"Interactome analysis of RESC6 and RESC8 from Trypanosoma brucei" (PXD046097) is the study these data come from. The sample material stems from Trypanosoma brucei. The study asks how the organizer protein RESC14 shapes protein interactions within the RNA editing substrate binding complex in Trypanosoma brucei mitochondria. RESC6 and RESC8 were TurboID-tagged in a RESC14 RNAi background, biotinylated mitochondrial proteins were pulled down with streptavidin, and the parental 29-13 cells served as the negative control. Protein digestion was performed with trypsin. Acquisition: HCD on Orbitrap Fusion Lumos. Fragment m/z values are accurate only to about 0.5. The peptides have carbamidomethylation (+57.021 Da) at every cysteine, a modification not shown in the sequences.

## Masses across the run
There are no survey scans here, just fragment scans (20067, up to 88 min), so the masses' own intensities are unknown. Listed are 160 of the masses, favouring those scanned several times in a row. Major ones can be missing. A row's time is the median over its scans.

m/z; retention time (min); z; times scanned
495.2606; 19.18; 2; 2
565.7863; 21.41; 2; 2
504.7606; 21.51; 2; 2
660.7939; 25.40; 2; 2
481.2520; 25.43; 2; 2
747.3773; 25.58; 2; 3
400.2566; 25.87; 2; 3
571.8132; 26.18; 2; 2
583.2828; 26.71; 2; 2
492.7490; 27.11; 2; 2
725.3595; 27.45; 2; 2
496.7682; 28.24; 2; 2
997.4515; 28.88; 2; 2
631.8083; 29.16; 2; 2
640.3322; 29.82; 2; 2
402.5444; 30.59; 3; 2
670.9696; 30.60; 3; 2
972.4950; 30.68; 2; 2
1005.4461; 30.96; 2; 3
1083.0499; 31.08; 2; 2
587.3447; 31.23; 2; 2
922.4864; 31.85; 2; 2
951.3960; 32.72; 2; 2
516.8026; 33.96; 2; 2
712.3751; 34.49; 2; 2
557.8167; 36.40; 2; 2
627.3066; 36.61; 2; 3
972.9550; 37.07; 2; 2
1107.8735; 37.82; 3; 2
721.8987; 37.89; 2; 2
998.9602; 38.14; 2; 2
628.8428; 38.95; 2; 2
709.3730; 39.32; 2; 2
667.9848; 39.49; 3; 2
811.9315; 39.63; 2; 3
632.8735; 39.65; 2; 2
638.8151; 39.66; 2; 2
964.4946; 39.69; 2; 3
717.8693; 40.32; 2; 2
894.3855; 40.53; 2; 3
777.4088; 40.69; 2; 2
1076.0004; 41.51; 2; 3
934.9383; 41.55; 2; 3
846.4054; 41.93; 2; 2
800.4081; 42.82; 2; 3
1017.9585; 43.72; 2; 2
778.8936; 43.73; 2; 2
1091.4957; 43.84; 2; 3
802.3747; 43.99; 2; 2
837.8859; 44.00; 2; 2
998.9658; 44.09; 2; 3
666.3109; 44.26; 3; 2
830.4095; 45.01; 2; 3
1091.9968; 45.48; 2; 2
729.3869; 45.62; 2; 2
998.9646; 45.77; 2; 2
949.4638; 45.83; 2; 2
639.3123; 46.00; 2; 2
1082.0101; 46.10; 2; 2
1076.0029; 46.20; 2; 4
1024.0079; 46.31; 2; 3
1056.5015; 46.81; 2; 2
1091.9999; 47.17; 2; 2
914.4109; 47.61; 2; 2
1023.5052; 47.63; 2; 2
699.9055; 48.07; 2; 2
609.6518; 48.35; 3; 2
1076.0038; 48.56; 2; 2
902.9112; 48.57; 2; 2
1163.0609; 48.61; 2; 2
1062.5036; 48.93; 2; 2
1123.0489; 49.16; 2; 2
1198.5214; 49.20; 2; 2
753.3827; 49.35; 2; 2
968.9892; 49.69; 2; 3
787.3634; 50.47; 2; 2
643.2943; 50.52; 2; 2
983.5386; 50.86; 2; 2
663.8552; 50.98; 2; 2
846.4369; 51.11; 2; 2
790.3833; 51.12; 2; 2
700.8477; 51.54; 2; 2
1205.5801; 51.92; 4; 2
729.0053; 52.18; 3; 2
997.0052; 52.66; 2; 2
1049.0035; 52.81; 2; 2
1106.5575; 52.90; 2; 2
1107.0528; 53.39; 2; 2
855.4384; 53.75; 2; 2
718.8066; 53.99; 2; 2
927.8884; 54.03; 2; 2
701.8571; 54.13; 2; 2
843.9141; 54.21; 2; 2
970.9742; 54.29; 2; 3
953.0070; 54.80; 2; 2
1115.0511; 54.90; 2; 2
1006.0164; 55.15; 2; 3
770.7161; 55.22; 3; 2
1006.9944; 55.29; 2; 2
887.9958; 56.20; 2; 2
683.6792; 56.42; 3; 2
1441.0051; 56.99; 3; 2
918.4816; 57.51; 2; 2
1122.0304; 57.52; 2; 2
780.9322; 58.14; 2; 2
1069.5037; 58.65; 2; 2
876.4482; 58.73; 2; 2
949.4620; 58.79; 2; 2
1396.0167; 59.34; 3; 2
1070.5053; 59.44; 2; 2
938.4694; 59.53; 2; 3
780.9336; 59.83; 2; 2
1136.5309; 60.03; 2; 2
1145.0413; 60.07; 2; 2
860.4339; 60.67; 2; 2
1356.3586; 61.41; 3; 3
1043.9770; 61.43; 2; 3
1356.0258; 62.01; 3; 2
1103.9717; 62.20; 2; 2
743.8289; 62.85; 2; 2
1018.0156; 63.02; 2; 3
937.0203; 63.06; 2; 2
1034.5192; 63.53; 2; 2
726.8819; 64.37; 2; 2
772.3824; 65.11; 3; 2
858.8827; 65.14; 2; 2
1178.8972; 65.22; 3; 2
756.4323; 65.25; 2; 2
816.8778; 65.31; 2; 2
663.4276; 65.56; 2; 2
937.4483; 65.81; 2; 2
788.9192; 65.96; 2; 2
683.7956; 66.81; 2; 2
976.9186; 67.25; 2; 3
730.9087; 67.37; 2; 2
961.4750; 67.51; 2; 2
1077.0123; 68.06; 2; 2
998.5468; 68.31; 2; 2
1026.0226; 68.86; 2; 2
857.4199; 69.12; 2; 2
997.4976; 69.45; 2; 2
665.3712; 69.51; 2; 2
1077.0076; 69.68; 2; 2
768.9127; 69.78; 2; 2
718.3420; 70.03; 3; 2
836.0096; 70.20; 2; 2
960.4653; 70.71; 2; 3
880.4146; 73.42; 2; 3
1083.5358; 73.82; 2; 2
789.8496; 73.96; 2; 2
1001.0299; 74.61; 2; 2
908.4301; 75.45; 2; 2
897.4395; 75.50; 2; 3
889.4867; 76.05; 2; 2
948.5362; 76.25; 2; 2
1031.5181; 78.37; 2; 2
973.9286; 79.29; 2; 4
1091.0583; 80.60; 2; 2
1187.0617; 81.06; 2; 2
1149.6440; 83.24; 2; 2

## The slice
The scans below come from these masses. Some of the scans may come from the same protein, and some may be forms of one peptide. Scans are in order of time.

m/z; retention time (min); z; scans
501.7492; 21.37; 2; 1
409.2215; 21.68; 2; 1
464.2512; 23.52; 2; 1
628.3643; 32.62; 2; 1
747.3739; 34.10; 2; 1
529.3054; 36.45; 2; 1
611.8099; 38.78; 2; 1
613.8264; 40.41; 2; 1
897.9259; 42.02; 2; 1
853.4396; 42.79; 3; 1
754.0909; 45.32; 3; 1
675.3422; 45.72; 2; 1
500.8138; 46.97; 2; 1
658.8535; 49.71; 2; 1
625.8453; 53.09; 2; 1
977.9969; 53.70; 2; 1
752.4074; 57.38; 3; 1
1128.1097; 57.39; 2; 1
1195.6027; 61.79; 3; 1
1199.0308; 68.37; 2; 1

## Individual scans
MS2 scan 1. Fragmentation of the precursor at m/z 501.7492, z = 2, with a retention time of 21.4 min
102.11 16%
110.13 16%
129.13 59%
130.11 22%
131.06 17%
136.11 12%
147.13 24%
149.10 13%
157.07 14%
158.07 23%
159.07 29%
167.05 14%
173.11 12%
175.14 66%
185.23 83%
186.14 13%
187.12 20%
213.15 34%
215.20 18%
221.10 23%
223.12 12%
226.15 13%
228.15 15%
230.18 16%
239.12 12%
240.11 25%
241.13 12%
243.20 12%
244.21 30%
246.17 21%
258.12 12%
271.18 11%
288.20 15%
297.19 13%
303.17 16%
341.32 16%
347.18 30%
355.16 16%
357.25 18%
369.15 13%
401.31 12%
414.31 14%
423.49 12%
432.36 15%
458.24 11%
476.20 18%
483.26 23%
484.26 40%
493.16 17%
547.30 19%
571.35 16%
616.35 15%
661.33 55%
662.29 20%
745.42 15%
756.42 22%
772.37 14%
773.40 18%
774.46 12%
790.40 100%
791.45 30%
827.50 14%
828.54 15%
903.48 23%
Candidates, best first: {"EQEALEQR": "99%"}
Protein: Uncharacterized protein (Tb10.70.7180, Q38CE3)
Fragment matches:
102.11 a1
157.07 y1-H2O
158.07 y1-NH3
175.14 y1
230.18 a2
240.11 b2-H2O
258.12 b2
303.17 y2
369.15 b3-H2O
432.36 y3
458.24 b4
571.35 b5
616.35 y5
745.42 y6
828.54 b7

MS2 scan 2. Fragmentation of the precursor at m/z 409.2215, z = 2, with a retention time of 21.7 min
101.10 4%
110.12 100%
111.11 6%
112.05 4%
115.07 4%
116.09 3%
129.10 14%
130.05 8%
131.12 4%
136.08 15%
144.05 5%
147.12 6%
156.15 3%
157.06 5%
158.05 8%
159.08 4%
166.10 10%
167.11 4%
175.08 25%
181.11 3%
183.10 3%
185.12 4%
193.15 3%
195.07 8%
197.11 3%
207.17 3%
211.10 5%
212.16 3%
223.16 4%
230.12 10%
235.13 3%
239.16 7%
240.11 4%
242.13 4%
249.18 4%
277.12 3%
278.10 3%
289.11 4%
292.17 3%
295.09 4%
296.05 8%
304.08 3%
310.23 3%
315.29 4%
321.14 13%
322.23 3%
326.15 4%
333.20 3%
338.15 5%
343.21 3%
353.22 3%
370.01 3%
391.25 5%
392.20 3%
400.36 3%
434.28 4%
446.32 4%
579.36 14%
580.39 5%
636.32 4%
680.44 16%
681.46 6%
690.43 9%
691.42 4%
Candidates, best first: {"HTGALYR": "95%"}
Protein: ABC transporter, putative (TB927.1.4420, Q4GYD6)
Fragment matches:
136.08 imm Y
157.06 y1-H2O
158.05 y1-NH3
175.08 y1
211.10 a2
239.16 b2
296.05 b3
321.14 y2-NH3
338.15 y2
434.28 y3-NH3
579.36 y5
580.39 y5 isotope
680.44 y6
681.46 y6 isotope

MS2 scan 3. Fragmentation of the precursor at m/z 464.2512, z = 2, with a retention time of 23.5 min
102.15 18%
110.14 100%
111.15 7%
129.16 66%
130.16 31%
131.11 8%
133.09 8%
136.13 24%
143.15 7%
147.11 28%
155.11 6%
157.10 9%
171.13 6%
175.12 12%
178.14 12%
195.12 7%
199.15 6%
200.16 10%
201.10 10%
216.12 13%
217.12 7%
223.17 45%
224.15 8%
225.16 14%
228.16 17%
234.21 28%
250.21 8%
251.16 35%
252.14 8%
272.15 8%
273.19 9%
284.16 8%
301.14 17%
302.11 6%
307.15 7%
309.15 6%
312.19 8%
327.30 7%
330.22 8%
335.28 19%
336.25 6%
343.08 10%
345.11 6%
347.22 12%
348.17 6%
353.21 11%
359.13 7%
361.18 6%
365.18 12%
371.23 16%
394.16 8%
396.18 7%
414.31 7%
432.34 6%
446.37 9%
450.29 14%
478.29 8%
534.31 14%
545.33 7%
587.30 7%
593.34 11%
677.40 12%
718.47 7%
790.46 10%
Candidates, best first: {"HLNIDTSK": "99%"}
Protein: Mevalonate kinase (Tb04.1D20.470, Q57Y11)
Fragment matches:
129.16 y1-H2O
147.11 y1
223.17 a2
234.21 y2
251.16 b2
335.28 y3
347.22 b3-H2O
365.18 b3
432.34 y4-H2O
450.29 y4
478.29 b4
545.33 y5-H2O
593.34 b5
677.40 y6
790.46 y7

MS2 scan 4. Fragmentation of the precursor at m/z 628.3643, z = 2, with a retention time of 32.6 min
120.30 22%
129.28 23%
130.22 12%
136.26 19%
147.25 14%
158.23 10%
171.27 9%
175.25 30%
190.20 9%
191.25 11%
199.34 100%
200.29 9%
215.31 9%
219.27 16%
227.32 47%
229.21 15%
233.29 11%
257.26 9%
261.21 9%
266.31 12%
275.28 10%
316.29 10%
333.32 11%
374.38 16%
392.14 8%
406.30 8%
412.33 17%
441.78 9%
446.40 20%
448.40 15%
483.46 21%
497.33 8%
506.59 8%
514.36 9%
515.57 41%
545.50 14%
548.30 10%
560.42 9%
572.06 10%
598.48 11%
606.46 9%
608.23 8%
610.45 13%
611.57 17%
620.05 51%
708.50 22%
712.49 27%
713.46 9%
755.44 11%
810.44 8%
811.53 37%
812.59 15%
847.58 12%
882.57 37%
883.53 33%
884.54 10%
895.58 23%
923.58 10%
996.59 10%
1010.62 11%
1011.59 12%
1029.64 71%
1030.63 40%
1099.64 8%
Candidates, best first: {"LIFAVNDAHKK": "99%"}
Protein: Cilia- and flagella-associated protein 52 (Tb11.02.5550, Q384Q0)
Fragment matches:
120.30 imm F
147.25 y1
199.34 a2
227.32 b2
257.26 y2-H2O
275.28 y2
374.38 b3
406.30 y7 2+
412.33 y3
483.46 y4
506.59 y9-H2O 2+
515.57 y9 2+
572.06 y10 2+
598.48 y5
712.49 y6
713.46 y6 isotope
755.44 b7-H2O
811.53 y7
812.59 y7 isotope
882.57 y8
1011.59 y9-H2O
1029.64 y9
1030.63 y9 isotope

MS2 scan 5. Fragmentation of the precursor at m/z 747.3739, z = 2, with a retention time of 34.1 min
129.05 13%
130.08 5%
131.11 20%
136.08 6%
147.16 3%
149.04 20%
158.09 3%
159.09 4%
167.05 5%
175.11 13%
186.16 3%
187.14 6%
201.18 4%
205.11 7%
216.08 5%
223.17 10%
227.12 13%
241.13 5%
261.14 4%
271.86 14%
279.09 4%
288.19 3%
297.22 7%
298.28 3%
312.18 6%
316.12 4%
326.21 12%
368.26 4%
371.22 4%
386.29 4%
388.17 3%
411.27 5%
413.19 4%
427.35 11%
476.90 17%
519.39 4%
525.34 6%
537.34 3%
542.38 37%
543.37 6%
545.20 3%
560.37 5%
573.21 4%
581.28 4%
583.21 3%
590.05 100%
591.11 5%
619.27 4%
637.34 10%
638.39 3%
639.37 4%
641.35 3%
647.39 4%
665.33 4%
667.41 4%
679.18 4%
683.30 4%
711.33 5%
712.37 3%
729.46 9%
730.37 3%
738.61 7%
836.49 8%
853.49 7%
Candidates, best first: {"(ac)-SADPEVPVDPNRR": "98%"}
Protein: Uncharacterized protein (Tb04.3I12.380, Q583E8)
Fragment matches:
175.11 y1
201.18 b2
288.19 a3
316.12 b3
413.19 b4
427.35 y3-H2O or y7 2+
476.90 y8 2+
542.38 y4
543.37 y4 isotope
590.05 y10 2+
639.37 y5-H2O
641.35 b6
836.49 y7-NH3
853.49 y7

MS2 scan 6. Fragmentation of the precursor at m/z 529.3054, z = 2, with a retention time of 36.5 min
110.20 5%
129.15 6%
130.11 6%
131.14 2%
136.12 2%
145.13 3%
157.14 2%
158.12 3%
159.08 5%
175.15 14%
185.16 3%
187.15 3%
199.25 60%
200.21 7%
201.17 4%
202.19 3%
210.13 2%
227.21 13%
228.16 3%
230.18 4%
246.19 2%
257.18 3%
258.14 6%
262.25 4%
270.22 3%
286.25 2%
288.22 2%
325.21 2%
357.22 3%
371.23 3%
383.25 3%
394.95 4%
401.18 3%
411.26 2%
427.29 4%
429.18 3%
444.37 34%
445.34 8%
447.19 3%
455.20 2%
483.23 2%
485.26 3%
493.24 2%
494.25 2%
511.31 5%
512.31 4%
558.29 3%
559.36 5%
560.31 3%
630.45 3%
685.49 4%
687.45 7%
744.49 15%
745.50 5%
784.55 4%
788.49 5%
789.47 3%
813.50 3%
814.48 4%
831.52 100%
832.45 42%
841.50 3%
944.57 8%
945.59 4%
Candidates, best first: {"IISGGADGLVR": "99%"}
Protein: Cilia- and flagella-associated protein 52 (Tb11.02.5550, Q384Q0)
Fragment matches:
157.14 y1-H2O
158.12 y1-NH3
175.15 y1
199.25 a2
227.21 b2
257.18 y2-NH3
286.25 a3
371.23 b4
427.29 y4-NH3
444.37 y4
445.34 y4 isotope
559.36 y5
560.31 y5 isotope
630.45 y6
687.45 y7
744.49 y8
745.50 y8 isotope
784.55 b9
813.50 y9-H2O
814.48 y9-NH3
831.52 y9
832.45 y9 isotope
944.57 y10
945.59 y10 isotope

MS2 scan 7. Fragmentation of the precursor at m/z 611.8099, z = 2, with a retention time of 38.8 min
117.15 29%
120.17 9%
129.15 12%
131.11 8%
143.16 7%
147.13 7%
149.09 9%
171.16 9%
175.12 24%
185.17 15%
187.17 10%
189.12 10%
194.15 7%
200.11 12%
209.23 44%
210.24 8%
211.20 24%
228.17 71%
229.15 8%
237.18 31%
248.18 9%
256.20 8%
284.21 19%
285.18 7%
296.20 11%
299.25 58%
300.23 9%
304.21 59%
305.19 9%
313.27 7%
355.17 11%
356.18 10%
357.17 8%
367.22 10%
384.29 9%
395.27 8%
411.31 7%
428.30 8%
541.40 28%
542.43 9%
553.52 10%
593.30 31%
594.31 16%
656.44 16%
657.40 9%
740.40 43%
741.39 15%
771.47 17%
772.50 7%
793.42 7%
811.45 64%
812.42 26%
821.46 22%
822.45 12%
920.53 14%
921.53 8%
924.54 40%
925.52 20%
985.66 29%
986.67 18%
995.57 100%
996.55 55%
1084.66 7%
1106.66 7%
Candidates, best first: {"VQALAFSSDER": "99%"}
Protein: Cilia- and flagella-associated protein 52 (Tb11.02.5550, Q384Q0)
Fragment matches:
120.17 imm F
175.12 y1
200.11 a2
211.20 b2-NH3
228.17 b2
299.25 b3
304.21 y2
384.29 a4
395.27 b4-NH3
553.52 y10-H2O 2+
593.30 y5
594.31 y5 isotope
740.40 y6
741.39 y6 isotope
793.42 y7-H2O
811.45 y7
812.42 y7 isotope
924.54 y8
925.52 y8 isotope
995.57 y9
996.55 y9 isotope
1106.66 y10-NH3

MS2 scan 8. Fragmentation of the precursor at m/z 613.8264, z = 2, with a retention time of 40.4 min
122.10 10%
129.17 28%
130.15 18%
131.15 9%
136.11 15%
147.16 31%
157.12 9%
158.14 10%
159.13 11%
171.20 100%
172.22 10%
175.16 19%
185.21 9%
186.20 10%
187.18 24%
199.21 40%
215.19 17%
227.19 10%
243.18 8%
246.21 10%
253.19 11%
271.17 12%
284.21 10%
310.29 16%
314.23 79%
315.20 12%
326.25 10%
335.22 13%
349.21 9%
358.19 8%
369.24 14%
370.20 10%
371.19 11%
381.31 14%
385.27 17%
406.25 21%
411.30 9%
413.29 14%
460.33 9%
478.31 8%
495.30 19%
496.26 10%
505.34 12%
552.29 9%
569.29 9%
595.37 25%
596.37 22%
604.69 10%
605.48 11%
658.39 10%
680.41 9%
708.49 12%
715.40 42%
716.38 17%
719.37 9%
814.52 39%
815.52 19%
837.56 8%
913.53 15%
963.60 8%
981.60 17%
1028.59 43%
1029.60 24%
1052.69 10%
Candidates, best first: {"VVDVVGYNAYK": "99%"}
Protein: ABC transporter, putative (TB927.1.4420, Q4GYD6)
Fragment matches:
129.17 y1-H2O
136.11 imm Y
147.16 y1
171.20 a2
199.21 b2
310.29 y2
314.23 b3
358.19 y6 2+
381.31 y3
385.27 a4
413.29 b4
478.31 y4-NH3
495.30 y4
569.29 b6
658.39 y5
715.40 y6
716.38 y6 isotope
814.52 y7
815.52 y7 isotope
913.53 y8
1028.59 y9
1029.60 y9 isotope

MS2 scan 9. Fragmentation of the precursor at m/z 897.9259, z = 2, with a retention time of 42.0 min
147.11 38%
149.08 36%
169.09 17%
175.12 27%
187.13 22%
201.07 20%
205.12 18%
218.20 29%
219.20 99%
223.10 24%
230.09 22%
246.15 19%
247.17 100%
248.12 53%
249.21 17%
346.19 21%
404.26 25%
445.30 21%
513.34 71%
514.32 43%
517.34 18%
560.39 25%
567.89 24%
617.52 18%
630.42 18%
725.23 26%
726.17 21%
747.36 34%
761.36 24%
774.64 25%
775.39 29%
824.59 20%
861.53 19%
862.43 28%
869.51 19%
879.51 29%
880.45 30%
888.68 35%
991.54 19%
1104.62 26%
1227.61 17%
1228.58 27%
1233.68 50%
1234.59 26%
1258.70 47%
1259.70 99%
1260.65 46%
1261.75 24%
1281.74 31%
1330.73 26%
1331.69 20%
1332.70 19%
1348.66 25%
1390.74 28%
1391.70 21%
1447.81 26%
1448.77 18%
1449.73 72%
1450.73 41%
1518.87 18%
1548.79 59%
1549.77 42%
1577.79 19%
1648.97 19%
Candidates, best first: {"FVVTDELEDRDEEAK": "99%"}
Protein: ABC transporter, putative (TB927.1.4420, Q4GYD6)
Fragment matches:
147.11 y1
201.07 y2-NH3
218.20 y2
219.20 a2
247.17 b2
346.19 b3
617.52 y10 2+
747.36 y6
824.59 y14 2+
862.43 y7
888.68 precursor-H2O 2+
991.54 y8
1104.62 y9
1233.68 y10
1234.59 y10 isotope
1348.66 y11
1449.73 y12
1450.73 y12 isotope
1548.79 y13
1549.77 y13 isotope
1577.79 b13

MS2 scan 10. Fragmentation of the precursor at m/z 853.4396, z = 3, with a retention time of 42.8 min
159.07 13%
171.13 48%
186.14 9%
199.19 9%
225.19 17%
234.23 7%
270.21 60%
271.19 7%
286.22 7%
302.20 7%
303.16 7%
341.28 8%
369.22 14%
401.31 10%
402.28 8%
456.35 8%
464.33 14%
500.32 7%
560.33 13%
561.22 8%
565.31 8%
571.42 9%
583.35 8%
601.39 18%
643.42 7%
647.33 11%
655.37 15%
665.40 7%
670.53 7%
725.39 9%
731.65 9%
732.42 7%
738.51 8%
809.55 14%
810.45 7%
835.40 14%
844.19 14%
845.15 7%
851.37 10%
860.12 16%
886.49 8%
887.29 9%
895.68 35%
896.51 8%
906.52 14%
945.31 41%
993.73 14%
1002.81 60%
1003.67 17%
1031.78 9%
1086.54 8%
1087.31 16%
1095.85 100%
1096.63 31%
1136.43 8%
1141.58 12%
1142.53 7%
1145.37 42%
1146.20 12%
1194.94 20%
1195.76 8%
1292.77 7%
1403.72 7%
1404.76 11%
Candidates, best first: {"AVVVWDVATGRPLCGAPAHHTESK": "99%"}
Protein: Cilia- and flagella-associated protein 52 (Tb11.02.5550, Q384Q0)
Fragment matches:
159.07 imm W
171.13 b2
234.23 y2
270.21 b3
341.28 a4
369.22 b4
464.33 y4
583.35 y5-H2O
601.39 y5
670.53 b6
738.51 y6
809.55 y7 or y15 2+
860.12 y16 2+
886.49 y17-H2O 2+
895.68 y17 2+
906.52 y8
945.31 y18 2+
993.73 y19-H2O 2+
1002.81 y19 2+
1095.85 y20 2+
1145.37 y21 2+
1194.94 y22 2+
1404.76 y13

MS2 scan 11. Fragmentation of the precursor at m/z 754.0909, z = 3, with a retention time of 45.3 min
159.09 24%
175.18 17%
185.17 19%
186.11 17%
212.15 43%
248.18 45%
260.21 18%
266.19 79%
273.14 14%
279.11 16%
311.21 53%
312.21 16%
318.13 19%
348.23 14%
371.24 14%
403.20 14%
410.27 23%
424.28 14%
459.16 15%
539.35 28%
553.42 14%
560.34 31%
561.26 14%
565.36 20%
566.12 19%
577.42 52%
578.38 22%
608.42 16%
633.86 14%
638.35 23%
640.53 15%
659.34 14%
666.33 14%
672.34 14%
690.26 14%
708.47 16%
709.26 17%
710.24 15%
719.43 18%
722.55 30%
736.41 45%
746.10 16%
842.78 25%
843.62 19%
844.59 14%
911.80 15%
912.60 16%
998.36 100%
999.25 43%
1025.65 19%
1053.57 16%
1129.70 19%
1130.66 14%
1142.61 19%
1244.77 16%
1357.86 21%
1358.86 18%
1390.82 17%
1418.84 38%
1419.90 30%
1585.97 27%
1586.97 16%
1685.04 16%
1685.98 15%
Candidates, best first: {"HKPNVVEVIDERPAVPGYIK": "99%"}
Protein: Mevalonate kinase (Tb04.1D20.470, Q57Y11)
Fragment matches:
212.15 y3 2+
248.18 b2-H2O
260.21 y2
266.19 b2
560.34 y5-NH3
561.26 y5-NH3 isotope
565.36 y10 2+
577.42 y5
578.38 y5 isotope
709.26 b12 2+
842.78 b15 2+
844.59 y8
998.36 y18 2+
1129.70 y10
1130.66 y10 isotope
1244.77 y11
1357.86 y12
1358.86 y12 isotope
1585.97 y14
1586.97 y14 isotope
1685.04 y15
1685.98 y15 isotope

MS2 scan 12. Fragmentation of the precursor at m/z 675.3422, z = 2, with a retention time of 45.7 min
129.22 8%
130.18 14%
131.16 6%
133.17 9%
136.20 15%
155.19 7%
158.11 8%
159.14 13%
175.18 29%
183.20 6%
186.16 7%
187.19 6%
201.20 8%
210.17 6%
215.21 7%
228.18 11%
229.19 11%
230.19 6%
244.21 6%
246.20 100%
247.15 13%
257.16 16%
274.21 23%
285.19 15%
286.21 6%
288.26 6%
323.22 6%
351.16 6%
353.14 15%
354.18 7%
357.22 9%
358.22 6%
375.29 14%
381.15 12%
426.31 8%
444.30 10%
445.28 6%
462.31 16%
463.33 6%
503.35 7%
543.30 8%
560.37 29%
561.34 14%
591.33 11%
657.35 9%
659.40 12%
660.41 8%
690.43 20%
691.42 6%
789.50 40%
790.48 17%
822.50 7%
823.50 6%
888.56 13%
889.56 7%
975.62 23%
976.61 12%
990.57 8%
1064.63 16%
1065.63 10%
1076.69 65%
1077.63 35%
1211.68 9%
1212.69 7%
Candidates, best first: {"CITSVVVEATDR": "99%"}
Protein: Cilia- and flagella-associated protein 52 (Tb11.02.5550, Q384Q0)
Fragment matches:
133.17 a1
158.11 y1-NH3
175.18 y1
246.20 a2
257.16 b2-NH3
274.21 b2
357.22 b3-H2O
375.29 b3
444.30 b4-H2O or y4-H2O
462.31 b4 or y4
543.30 b5-H2O
561.34 b5
591.33 y5
660.41 b6
690.43 y6
691.42 y6 isotope
789.50 y7
790.48 y7 isotope
888.56 y8 or b8
975.62 y9
976.61 y9 isotope
1076.69 y10
1077.63 y10 isotope

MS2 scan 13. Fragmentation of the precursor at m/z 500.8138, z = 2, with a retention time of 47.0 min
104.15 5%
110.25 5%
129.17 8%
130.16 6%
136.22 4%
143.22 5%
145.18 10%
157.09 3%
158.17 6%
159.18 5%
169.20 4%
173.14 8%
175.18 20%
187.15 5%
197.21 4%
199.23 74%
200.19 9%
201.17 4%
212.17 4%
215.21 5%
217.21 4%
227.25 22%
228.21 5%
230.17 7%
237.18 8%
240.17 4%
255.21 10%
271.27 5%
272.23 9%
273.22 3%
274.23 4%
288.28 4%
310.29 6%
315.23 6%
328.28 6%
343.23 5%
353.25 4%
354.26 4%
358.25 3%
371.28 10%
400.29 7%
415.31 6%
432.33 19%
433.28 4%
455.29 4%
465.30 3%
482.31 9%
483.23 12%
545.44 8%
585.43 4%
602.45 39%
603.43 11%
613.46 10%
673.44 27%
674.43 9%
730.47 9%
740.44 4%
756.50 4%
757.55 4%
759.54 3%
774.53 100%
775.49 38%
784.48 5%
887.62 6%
Candidates, best first: {"LITAGIGSLR": "99%"}
Protein: Cilia- and flagella-associated protein 52 (Tb11.02.5550, Q384Q0)
Fragment matches:
158.17 y1-NH3
175.18 y1
199.23 a2
227.25 b2
271.27 y2-NH3
288.28 y2
310.29 b3-H2O
328.28 b3
358.25 y3-NH3
371.28 a4
415.31 y4-NH3
432.33 y4
433.28 y4 isotope
545.44 y5
585.43 y6-NH3
602.45 y6
603.43 y6 isotope
673.44 y7
674.43 y7 isotope
756.50 y8-H2O
757.55 y8-NH3
774.53 y8
775.49 y8 isotope
887.62 y9

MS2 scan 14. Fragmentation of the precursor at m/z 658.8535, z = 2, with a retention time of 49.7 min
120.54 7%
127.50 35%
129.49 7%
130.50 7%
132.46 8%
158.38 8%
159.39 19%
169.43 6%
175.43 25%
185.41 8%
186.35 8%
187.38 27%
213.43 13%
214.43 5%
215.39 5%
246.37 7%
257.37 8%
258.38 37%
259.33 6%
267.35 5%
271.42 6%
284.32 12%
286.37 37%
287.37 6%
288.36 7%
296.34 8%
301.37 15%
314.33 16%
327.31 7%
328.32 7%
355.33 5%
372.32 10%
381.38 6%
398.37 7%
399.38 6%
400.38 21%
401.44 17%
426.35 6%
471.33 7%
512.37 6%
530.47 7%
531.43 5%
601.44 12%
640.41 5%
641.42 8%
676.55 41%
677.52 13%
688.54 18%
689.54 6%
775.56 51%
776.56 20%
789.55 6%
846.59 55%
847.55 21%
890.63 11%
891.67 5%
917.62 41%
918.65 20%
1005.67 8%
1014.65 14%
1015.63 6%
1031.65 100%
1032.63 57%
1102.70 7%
Candidates, best first: {"VWNAASSAELLR": "99%"}
Protein: Cilia- and flagella-associated protein 52 (Tb11.02.5550, Q384Q0)
Fragment matches:
159.39 imm W
175.43 y1
258.38 a2
286.37 b2
288.36 y2
372.32 a3
400.38 b3
401.44 y3
471.33 b4
512.37 y4-H2O
530.47 y4
601.44 y5
688.54 y6
689.54 y6 isotope
775.56 y7
776.56 y7 isotope
846.59 y8
847.55 y8 isotope
917.62 y9
918.65 y9 isotope
1014.65 y10-NH3
1015.63 y10-NH3 isotope
1031.65 y10
1032.63 y10 isotope

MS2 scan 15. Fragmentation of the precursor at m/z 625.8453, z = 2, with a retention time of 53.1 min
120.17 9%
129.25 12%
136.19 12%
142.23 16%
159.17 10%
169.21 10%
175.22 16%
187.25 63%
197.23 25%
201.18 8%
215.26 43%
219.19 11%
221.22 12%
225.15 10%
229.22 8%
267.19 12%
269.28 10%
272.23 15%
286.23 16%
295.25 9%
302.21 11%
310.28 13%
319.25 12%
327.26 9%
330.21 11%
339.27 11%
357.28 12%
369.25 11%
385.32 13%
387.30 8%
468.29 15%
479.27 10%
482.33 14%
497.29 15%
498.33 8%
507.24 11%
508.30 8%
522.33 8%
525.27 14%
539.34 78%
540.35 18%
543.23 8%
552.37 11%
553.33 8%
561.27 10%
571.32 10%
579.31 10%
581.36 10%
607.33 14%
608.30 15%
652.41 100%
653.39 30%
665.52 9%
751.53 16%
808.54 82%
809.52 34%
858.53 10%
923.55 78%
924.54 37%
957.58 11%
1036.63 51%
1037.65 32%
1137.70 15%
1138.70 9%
Candidates, best first: {"LTLDGVIGYSGR": "99%"}
Protein: Cilia- and flagella-associated protein 52 (Tb11.02.5550, Q384Q0)
Fragment matches:
136.19 imm Y
175.22 y1
187.25 a2
197.23 b2-H2O
215.26 b2
302.21 y3-NH3
310.28 b3-H2O
319.25 y3
482.33 y4 or b5-H2O
522.33 y5-NH3
539.34 y5
540.35 y5 isotope
581.36 b6-H2O
652.41 y6
653.39 y6 isotope
751.53 y7
808.54 y8
809.52 y8 isotope
923.55 y9
924.54 y9 isotope
1036.63 y10
1037.65 y10 isotope
1137.70 y11
1138.70 y11 isotope

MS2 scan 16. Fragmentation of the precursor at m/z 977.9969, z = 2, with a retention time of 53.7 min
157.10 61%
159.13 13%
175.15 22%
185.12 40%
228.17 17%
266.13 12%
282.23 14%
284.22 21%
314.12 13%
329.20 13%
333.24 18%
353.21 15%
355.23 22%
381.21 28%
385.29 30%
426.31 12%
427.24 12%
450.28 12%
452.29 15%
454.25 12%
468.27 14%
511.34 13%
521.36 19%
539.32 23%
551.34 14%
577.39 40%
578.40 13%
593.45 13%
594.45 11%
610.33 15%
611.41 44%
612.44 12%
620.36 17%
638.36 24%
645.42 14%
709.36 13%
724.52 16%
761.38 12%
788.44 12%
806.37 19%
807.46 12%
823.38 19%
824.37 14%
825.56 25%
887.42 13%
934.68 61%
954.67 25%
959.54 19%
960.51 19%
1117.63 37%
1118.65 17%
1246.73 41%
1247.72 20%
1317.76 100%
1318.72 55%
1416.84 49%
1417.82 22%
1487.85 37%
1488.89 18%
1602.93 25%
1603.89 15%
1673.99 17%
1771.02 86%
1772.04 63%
Candidates, best first: {"SPPADAVAEYETLPEPIR": "99%"}
Protein: ABC transporter, putative (TB927.1.4420, Q4GYD6)
Fragment matches:
157.10 a2
175.15 y1
185.12 b2
282.23 b3
353.21 b4
385.29 y3
450.28 b5-H2O
468.27 b5
511.34 a6
521.36 b6-H2O
539.32 b6
593.45 y5-H2O
610.33 a7
611.41 y5
612.44 y5 isotope
620.36 b7-H2O
638.36 b7
709.36 b8
724.52 y6
825.56 y7
934.68 y17 2+
954.67 y8
1117.63 y9
1118.65 y9 isotope
1246.73 y10
1247.72 y10 isotope
1317.76 y11
1318.72 y11 isotope
1416.84 y12
1417.82 y12 isotope
1487.85 y13
1488.89 y13 isotope
1602.93 y14
1603.89 y14 isotope
1673.99 y15
1771.02 y16
1772.04 y16 isotope

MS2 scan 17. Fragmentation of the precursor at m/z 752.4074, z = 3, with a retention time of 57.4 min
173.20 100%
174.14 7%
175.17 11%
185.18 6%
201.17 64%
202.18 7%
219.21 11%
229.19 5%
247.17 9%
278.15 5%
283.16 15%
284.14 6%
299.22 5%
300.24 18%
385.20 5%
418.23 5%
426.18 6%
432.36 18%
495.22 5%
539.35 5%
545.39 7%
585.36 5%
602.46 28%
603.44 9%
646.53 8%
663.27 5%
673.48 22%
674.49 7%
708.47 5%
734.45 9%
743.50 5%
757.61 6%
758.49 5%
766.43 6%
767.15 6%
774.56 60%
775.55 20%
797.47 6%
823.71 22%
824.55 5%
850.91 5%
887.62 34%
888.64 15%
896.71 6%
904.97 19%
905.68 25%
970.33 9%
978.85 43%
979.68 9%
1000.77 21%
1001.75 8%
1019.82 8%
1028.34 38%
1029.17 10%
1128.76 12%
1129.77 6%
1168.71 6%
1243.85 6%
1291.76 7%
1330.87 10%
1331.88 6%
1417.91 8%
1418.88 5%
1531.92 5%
Against scan 13, the neutral mass is about 1254.59 Da heavier. Shared peaks include scan 13's y1, y4, y5, y6, y7, y8 and y9.
Candidates, best first: {"TVVFYNNSSDKLITAGIGSLR": "99%"}
Protein: Cilia- and flagella-associated protein 52 (Tb11.02.5550, Q384Q0)
Fragment matches:
173.20 a2
175.17 y1
201.17 b2
300.24 b3
432.36 y4
545.39 y5
585.36 y6-NH3
602.46 y6
603.44 y6 isotope
673.48 y7
674.49 y7 isotope
766.43 y15 2+
774.56 y8
775.55 y8 isotope
823.71 y16 2+
887.62 y9
888.64 y9 isotope
904.97 y17 2+
978.85 y18 2+
1000.77 y10
1001.75 y10 isotope
1028.34 y19 2+
1128.76 y11
1129.77 y11 isotope
1243.85 y12
1330.87 y13
1331.88 y13 isotope
1417.91 y14
1418.88 y14 isotope
1531.92 y15

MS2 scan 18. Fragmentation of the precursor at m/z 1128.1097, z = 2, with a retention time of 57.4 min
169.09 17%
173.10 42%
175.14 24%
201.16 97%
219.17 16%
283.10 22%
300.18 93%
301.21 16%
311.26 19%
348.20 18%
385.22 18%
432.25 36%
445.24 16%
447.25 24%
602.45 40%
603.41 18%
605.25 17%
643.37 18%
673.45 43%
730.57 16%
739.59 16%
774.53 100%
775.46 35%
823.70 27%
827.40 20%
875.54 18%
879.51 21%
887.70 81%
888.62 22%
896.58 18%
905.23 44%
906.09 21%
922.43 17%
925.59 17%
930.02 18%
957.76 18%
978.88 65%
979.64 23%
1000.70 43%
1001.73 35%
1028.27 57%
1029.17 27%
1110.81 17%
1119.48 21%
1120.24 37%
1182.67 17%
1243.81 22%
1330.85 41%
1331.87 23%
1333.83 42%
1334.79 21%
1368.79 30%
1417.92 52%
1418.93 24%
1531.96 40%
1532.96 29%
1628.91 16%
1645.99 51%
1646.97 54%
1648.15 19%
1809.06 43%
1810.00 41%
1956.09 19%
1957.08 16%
Same neutral mass as scan 17, in a different charge state and at about the same time. The peaks in common include scan 17's y12, y13, y14, y15, y16 2+, y17 2+, y18 2+ and y19 2+.
Candidates, best first: {"TVVFYNNSSDKLITAGIGSLR": "99%"}
Protein: Cilia- and flagella-associated protein 52 (Tb11.02.5550, Q384Q0)
Fragment matches:
173.10 a2
175.14 y1
201.16 b2
300.18 b3
432.25 y4
447.25 b4
602.45 y6
603.41 y6 isotope
673.45 y7
774.53 y8
775.46 y8 isotope
823.70 y16 2+
887.70 y9
888.62 y9 isotope
905.23 y17 2+
925.59 b8
978.88 y18 2+
1000.70 y10
1001.73 y10 isotope
1028.27 y19 2+
1110.81 y11-H2O
1119.48 precursor-H2O 2+
1243.81 y12
1330.85 y13
1331.87 y13 isotope
1368.79 b12
1417.92 y14
1418.93 y14 isotope
1531.96 y15
1532.96 y15 isotope
1628.91 y16-NH3
1645.99 y16
1646.97 y16 isotope
1809.06 y17
1810.00 y17 isotope
1956.09 y18
1957.08 y18 isotope

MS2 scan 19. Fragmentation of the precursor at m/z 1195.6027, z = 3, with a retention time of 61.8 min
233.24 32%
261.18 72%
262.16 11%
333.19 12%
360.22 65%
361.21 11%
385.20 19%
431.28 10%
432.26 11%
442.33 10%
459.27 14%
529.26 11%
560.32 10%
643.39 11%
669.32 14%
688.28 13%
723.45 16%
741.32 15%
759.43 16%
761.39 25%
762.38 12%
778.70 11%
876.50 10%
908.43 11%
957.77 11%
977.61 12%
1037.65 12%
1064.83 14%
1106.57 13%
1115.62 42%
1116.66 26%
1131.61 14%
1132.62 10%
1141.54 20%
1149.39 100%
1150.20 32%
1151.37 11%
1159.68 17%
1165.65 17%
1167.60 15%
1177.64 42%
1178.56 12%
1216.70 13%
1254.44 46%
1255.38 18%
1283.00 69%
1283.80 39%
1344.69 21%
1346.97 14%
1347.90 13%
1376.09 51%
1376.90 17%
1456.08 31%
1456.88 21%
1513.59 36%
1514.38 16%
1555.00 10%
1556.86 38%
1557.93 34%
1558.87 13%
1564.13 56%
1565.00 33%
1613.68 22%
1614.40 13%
Candidates, best first: {"FIVVTDCGEGPLPATLGSTLPDKTPAADISEEGAR": "99%"}
Protein: Peptidyl-prolyl cis-trans isomerase (Tb08.5H5.440, Q57UJ5)
Fragment matches:
233.24 a2
261.18 b2
360.22 b3
361.21 b3 isotope
432.26 y4
459.27 b4
560.32 b5
761.39 y7
762.38 y7 isotope
876.50 y8
908.43 b18 2+
1115.62 y11
1116.66 y11 isotope
1149.39 y23 2+
1216.70 y12
1254.44 y25 2+
1283.00 y26 2+
1344.69 y13
1376.09 y28 2+
1456.08 y29 2+
1513.59 y30 2+
1555.00 y31-H2O 2+
1556.86 y15
1557.93 y15 isotope
1564.13 y31 2+
1613.68 y32 2+

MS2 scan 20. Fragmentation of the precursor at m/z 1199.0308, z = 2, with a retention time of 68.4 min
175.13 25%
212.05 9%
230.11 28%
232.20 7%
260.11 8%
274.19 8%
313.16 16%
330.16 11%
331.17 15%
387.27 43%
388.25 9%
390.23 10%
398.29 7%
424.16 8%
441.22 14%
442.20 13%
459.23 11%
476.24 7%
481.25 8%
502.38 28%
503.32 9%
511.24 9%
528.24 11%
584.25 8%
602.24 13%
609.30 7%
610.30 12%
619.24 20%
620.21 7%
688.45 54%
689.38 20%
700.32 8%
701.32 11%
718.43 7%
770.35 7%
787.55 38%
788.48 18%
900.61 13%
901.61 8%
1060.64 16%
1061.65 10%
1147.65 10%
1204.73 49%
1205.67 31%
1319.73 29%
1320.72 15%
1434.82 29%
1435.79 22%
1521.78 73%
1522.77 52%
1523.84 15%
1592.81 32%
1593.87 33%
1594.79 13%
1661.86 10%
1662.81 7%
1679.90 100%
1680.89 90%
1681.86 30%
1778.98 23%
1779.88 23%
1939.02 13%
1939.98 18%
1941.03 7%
Candidates, best first: {"DNTQCVSASDDGSCIVWDLVR": "99%"}
Protein: Cilia- and flagella-associated protein 52 (Tb11.02.5550, Q384Q0)
Fragment matches:
175.13 y1
212.05 b2-H2O
230.11 b2
274.19 y2
313.16 b3-H2O
331.17 b3
387.27 y3
388.25 y3 isotope
441.22 b4-H2O
459.23 b4
502.38 y4
503.32 y4 isotope
602.24 b5-NH3
619.24 b5
620.21 b5 isotope
688.45 y5
689.38 y5 isotope
700.32 b6-H2O
701.32 b6-NH3
718.43 b6
787.55 y6
788.48 y6 isotope
900.61 y7
901.61 y7 isotope
1060.64 y8
1061.65 y8 isotope
1147.65 y9
1204.73 y10
1205.67 y10 isotope
1319.73 y11
1320.72 y11 isotope
1434.82 y12
1435.79 y12 isotope
1521.78 y13
1522.77 y13 isotope
1592.81 y14
1593.87 y14 isotope
1661.86 y15-H2O
1679.90 y15
1680.89 y15 isotope
1778.98 y16
1779.88 y16 isotope
1939.02 y17
1939.98 y17 isotope

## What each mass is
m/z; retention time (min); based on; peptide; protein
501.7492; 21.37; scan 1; EQEALEQR; Uncharacterized protein (Q38CE3)
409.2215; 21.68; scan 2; HTGALYR; ABC transporter, putative (Q4GYD6)
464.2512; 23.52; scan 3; HLNIDTSK; Tb04.1D20.470
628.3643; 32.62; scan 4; LIFAVNDAHKK; Cilia- and flagella-associated protein 52 (Q384Q0)
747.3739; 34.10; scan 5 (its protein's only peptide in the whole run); (ac)-SADPEVPVDPNRR; Tb04.3I12.380 (rests on one peptide)
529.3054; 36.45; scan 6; IISGGADGLVR; Cilia- and flagella-associated protein 52 (Q384Q0)
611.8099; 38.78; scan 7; VQALAFSSDER; Cilia- and flagella-associated protein 52 (Q384Q0)
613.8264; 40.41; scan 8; VVDVVGYNAYK; ABC transporter, putative (Q4GYD6)
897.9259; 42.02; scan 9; FVVTDELEDRDEEAK; ABC transporter, putative (Q4GYD6)
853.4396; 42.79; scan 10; AVVVWDVATGRPLCGAPAHHTESK; Cilia- and flagella-associated protein 52 (Q384Q0)
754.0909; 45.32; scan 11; HKPNVVEVIDERPAVPGYIK; Tb04.1D20.470
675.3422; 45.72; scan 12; CITSVVVEATDR; Cilia- and flagella-associated protein 52 (Q384Q0)
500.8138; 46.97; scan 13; LITAGIGSLR; Cilia- and flagella-associated protein 52 (Q384Q0)
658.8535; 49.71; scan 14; VWNAASSAELLR; Cilia- and flagella-associated protein 52 (Q384Q0)
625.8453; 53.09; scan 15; LTLDGVIGYSGR; Cilia- and flagella-associated protein 52 (Q384Q0)
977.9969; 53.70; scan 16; SPPADAVAEYETLPEPIR; ABC transporter, putative (Q4GYD6)
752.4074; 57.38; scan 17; TVVFYNNSSDKLITAGIGSLR; Cilia- and flagella-associated protein 52 (Q384Q0)
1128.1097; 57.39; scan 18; TVVFYNNSSDKLITAGIGSLR; Cilia- and flagella-associated protein 52 (Q384Q0)
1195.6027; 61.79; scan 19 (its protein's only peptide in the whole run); FIVVTDCGEGPLPATLGSTLPDKTPAADISEEGAR; Tb08.5H5.440 (rests on one peptide)
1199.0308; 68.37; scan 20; DNTQCVSASDDGSCIVWDLVR; Cilia- and flagella-associated protein 52 (Q384Q0)

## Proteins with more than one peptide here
- Scans 2, 8, 9 and 16: 4 peptides of ABC transporter, putative (TB927.1.4420, Q4GYD6). These scans cover residues 85-99, 128-145, 220-226 and 609-619 of its 945 residues.
- Scans 3 and 11: 2 peptides of Mevalonate kinase (Tb04.1D20.470, Q57Y11). These scans cover residues 51-70 and 86-93 of its 329 residues.
- Scans 4, 6, 7, 10, 12, 13, 14, 15, 17, 18 and 20: 10 peptides of Cilia- and flagella-associated protein 52 (Tb11.02.5550, Q384Q0). These scans cover residues 12-23, 113-123, 135-179, 203-214, 353-364, 403-413, 437-447 and 477-497 of its 629 residues.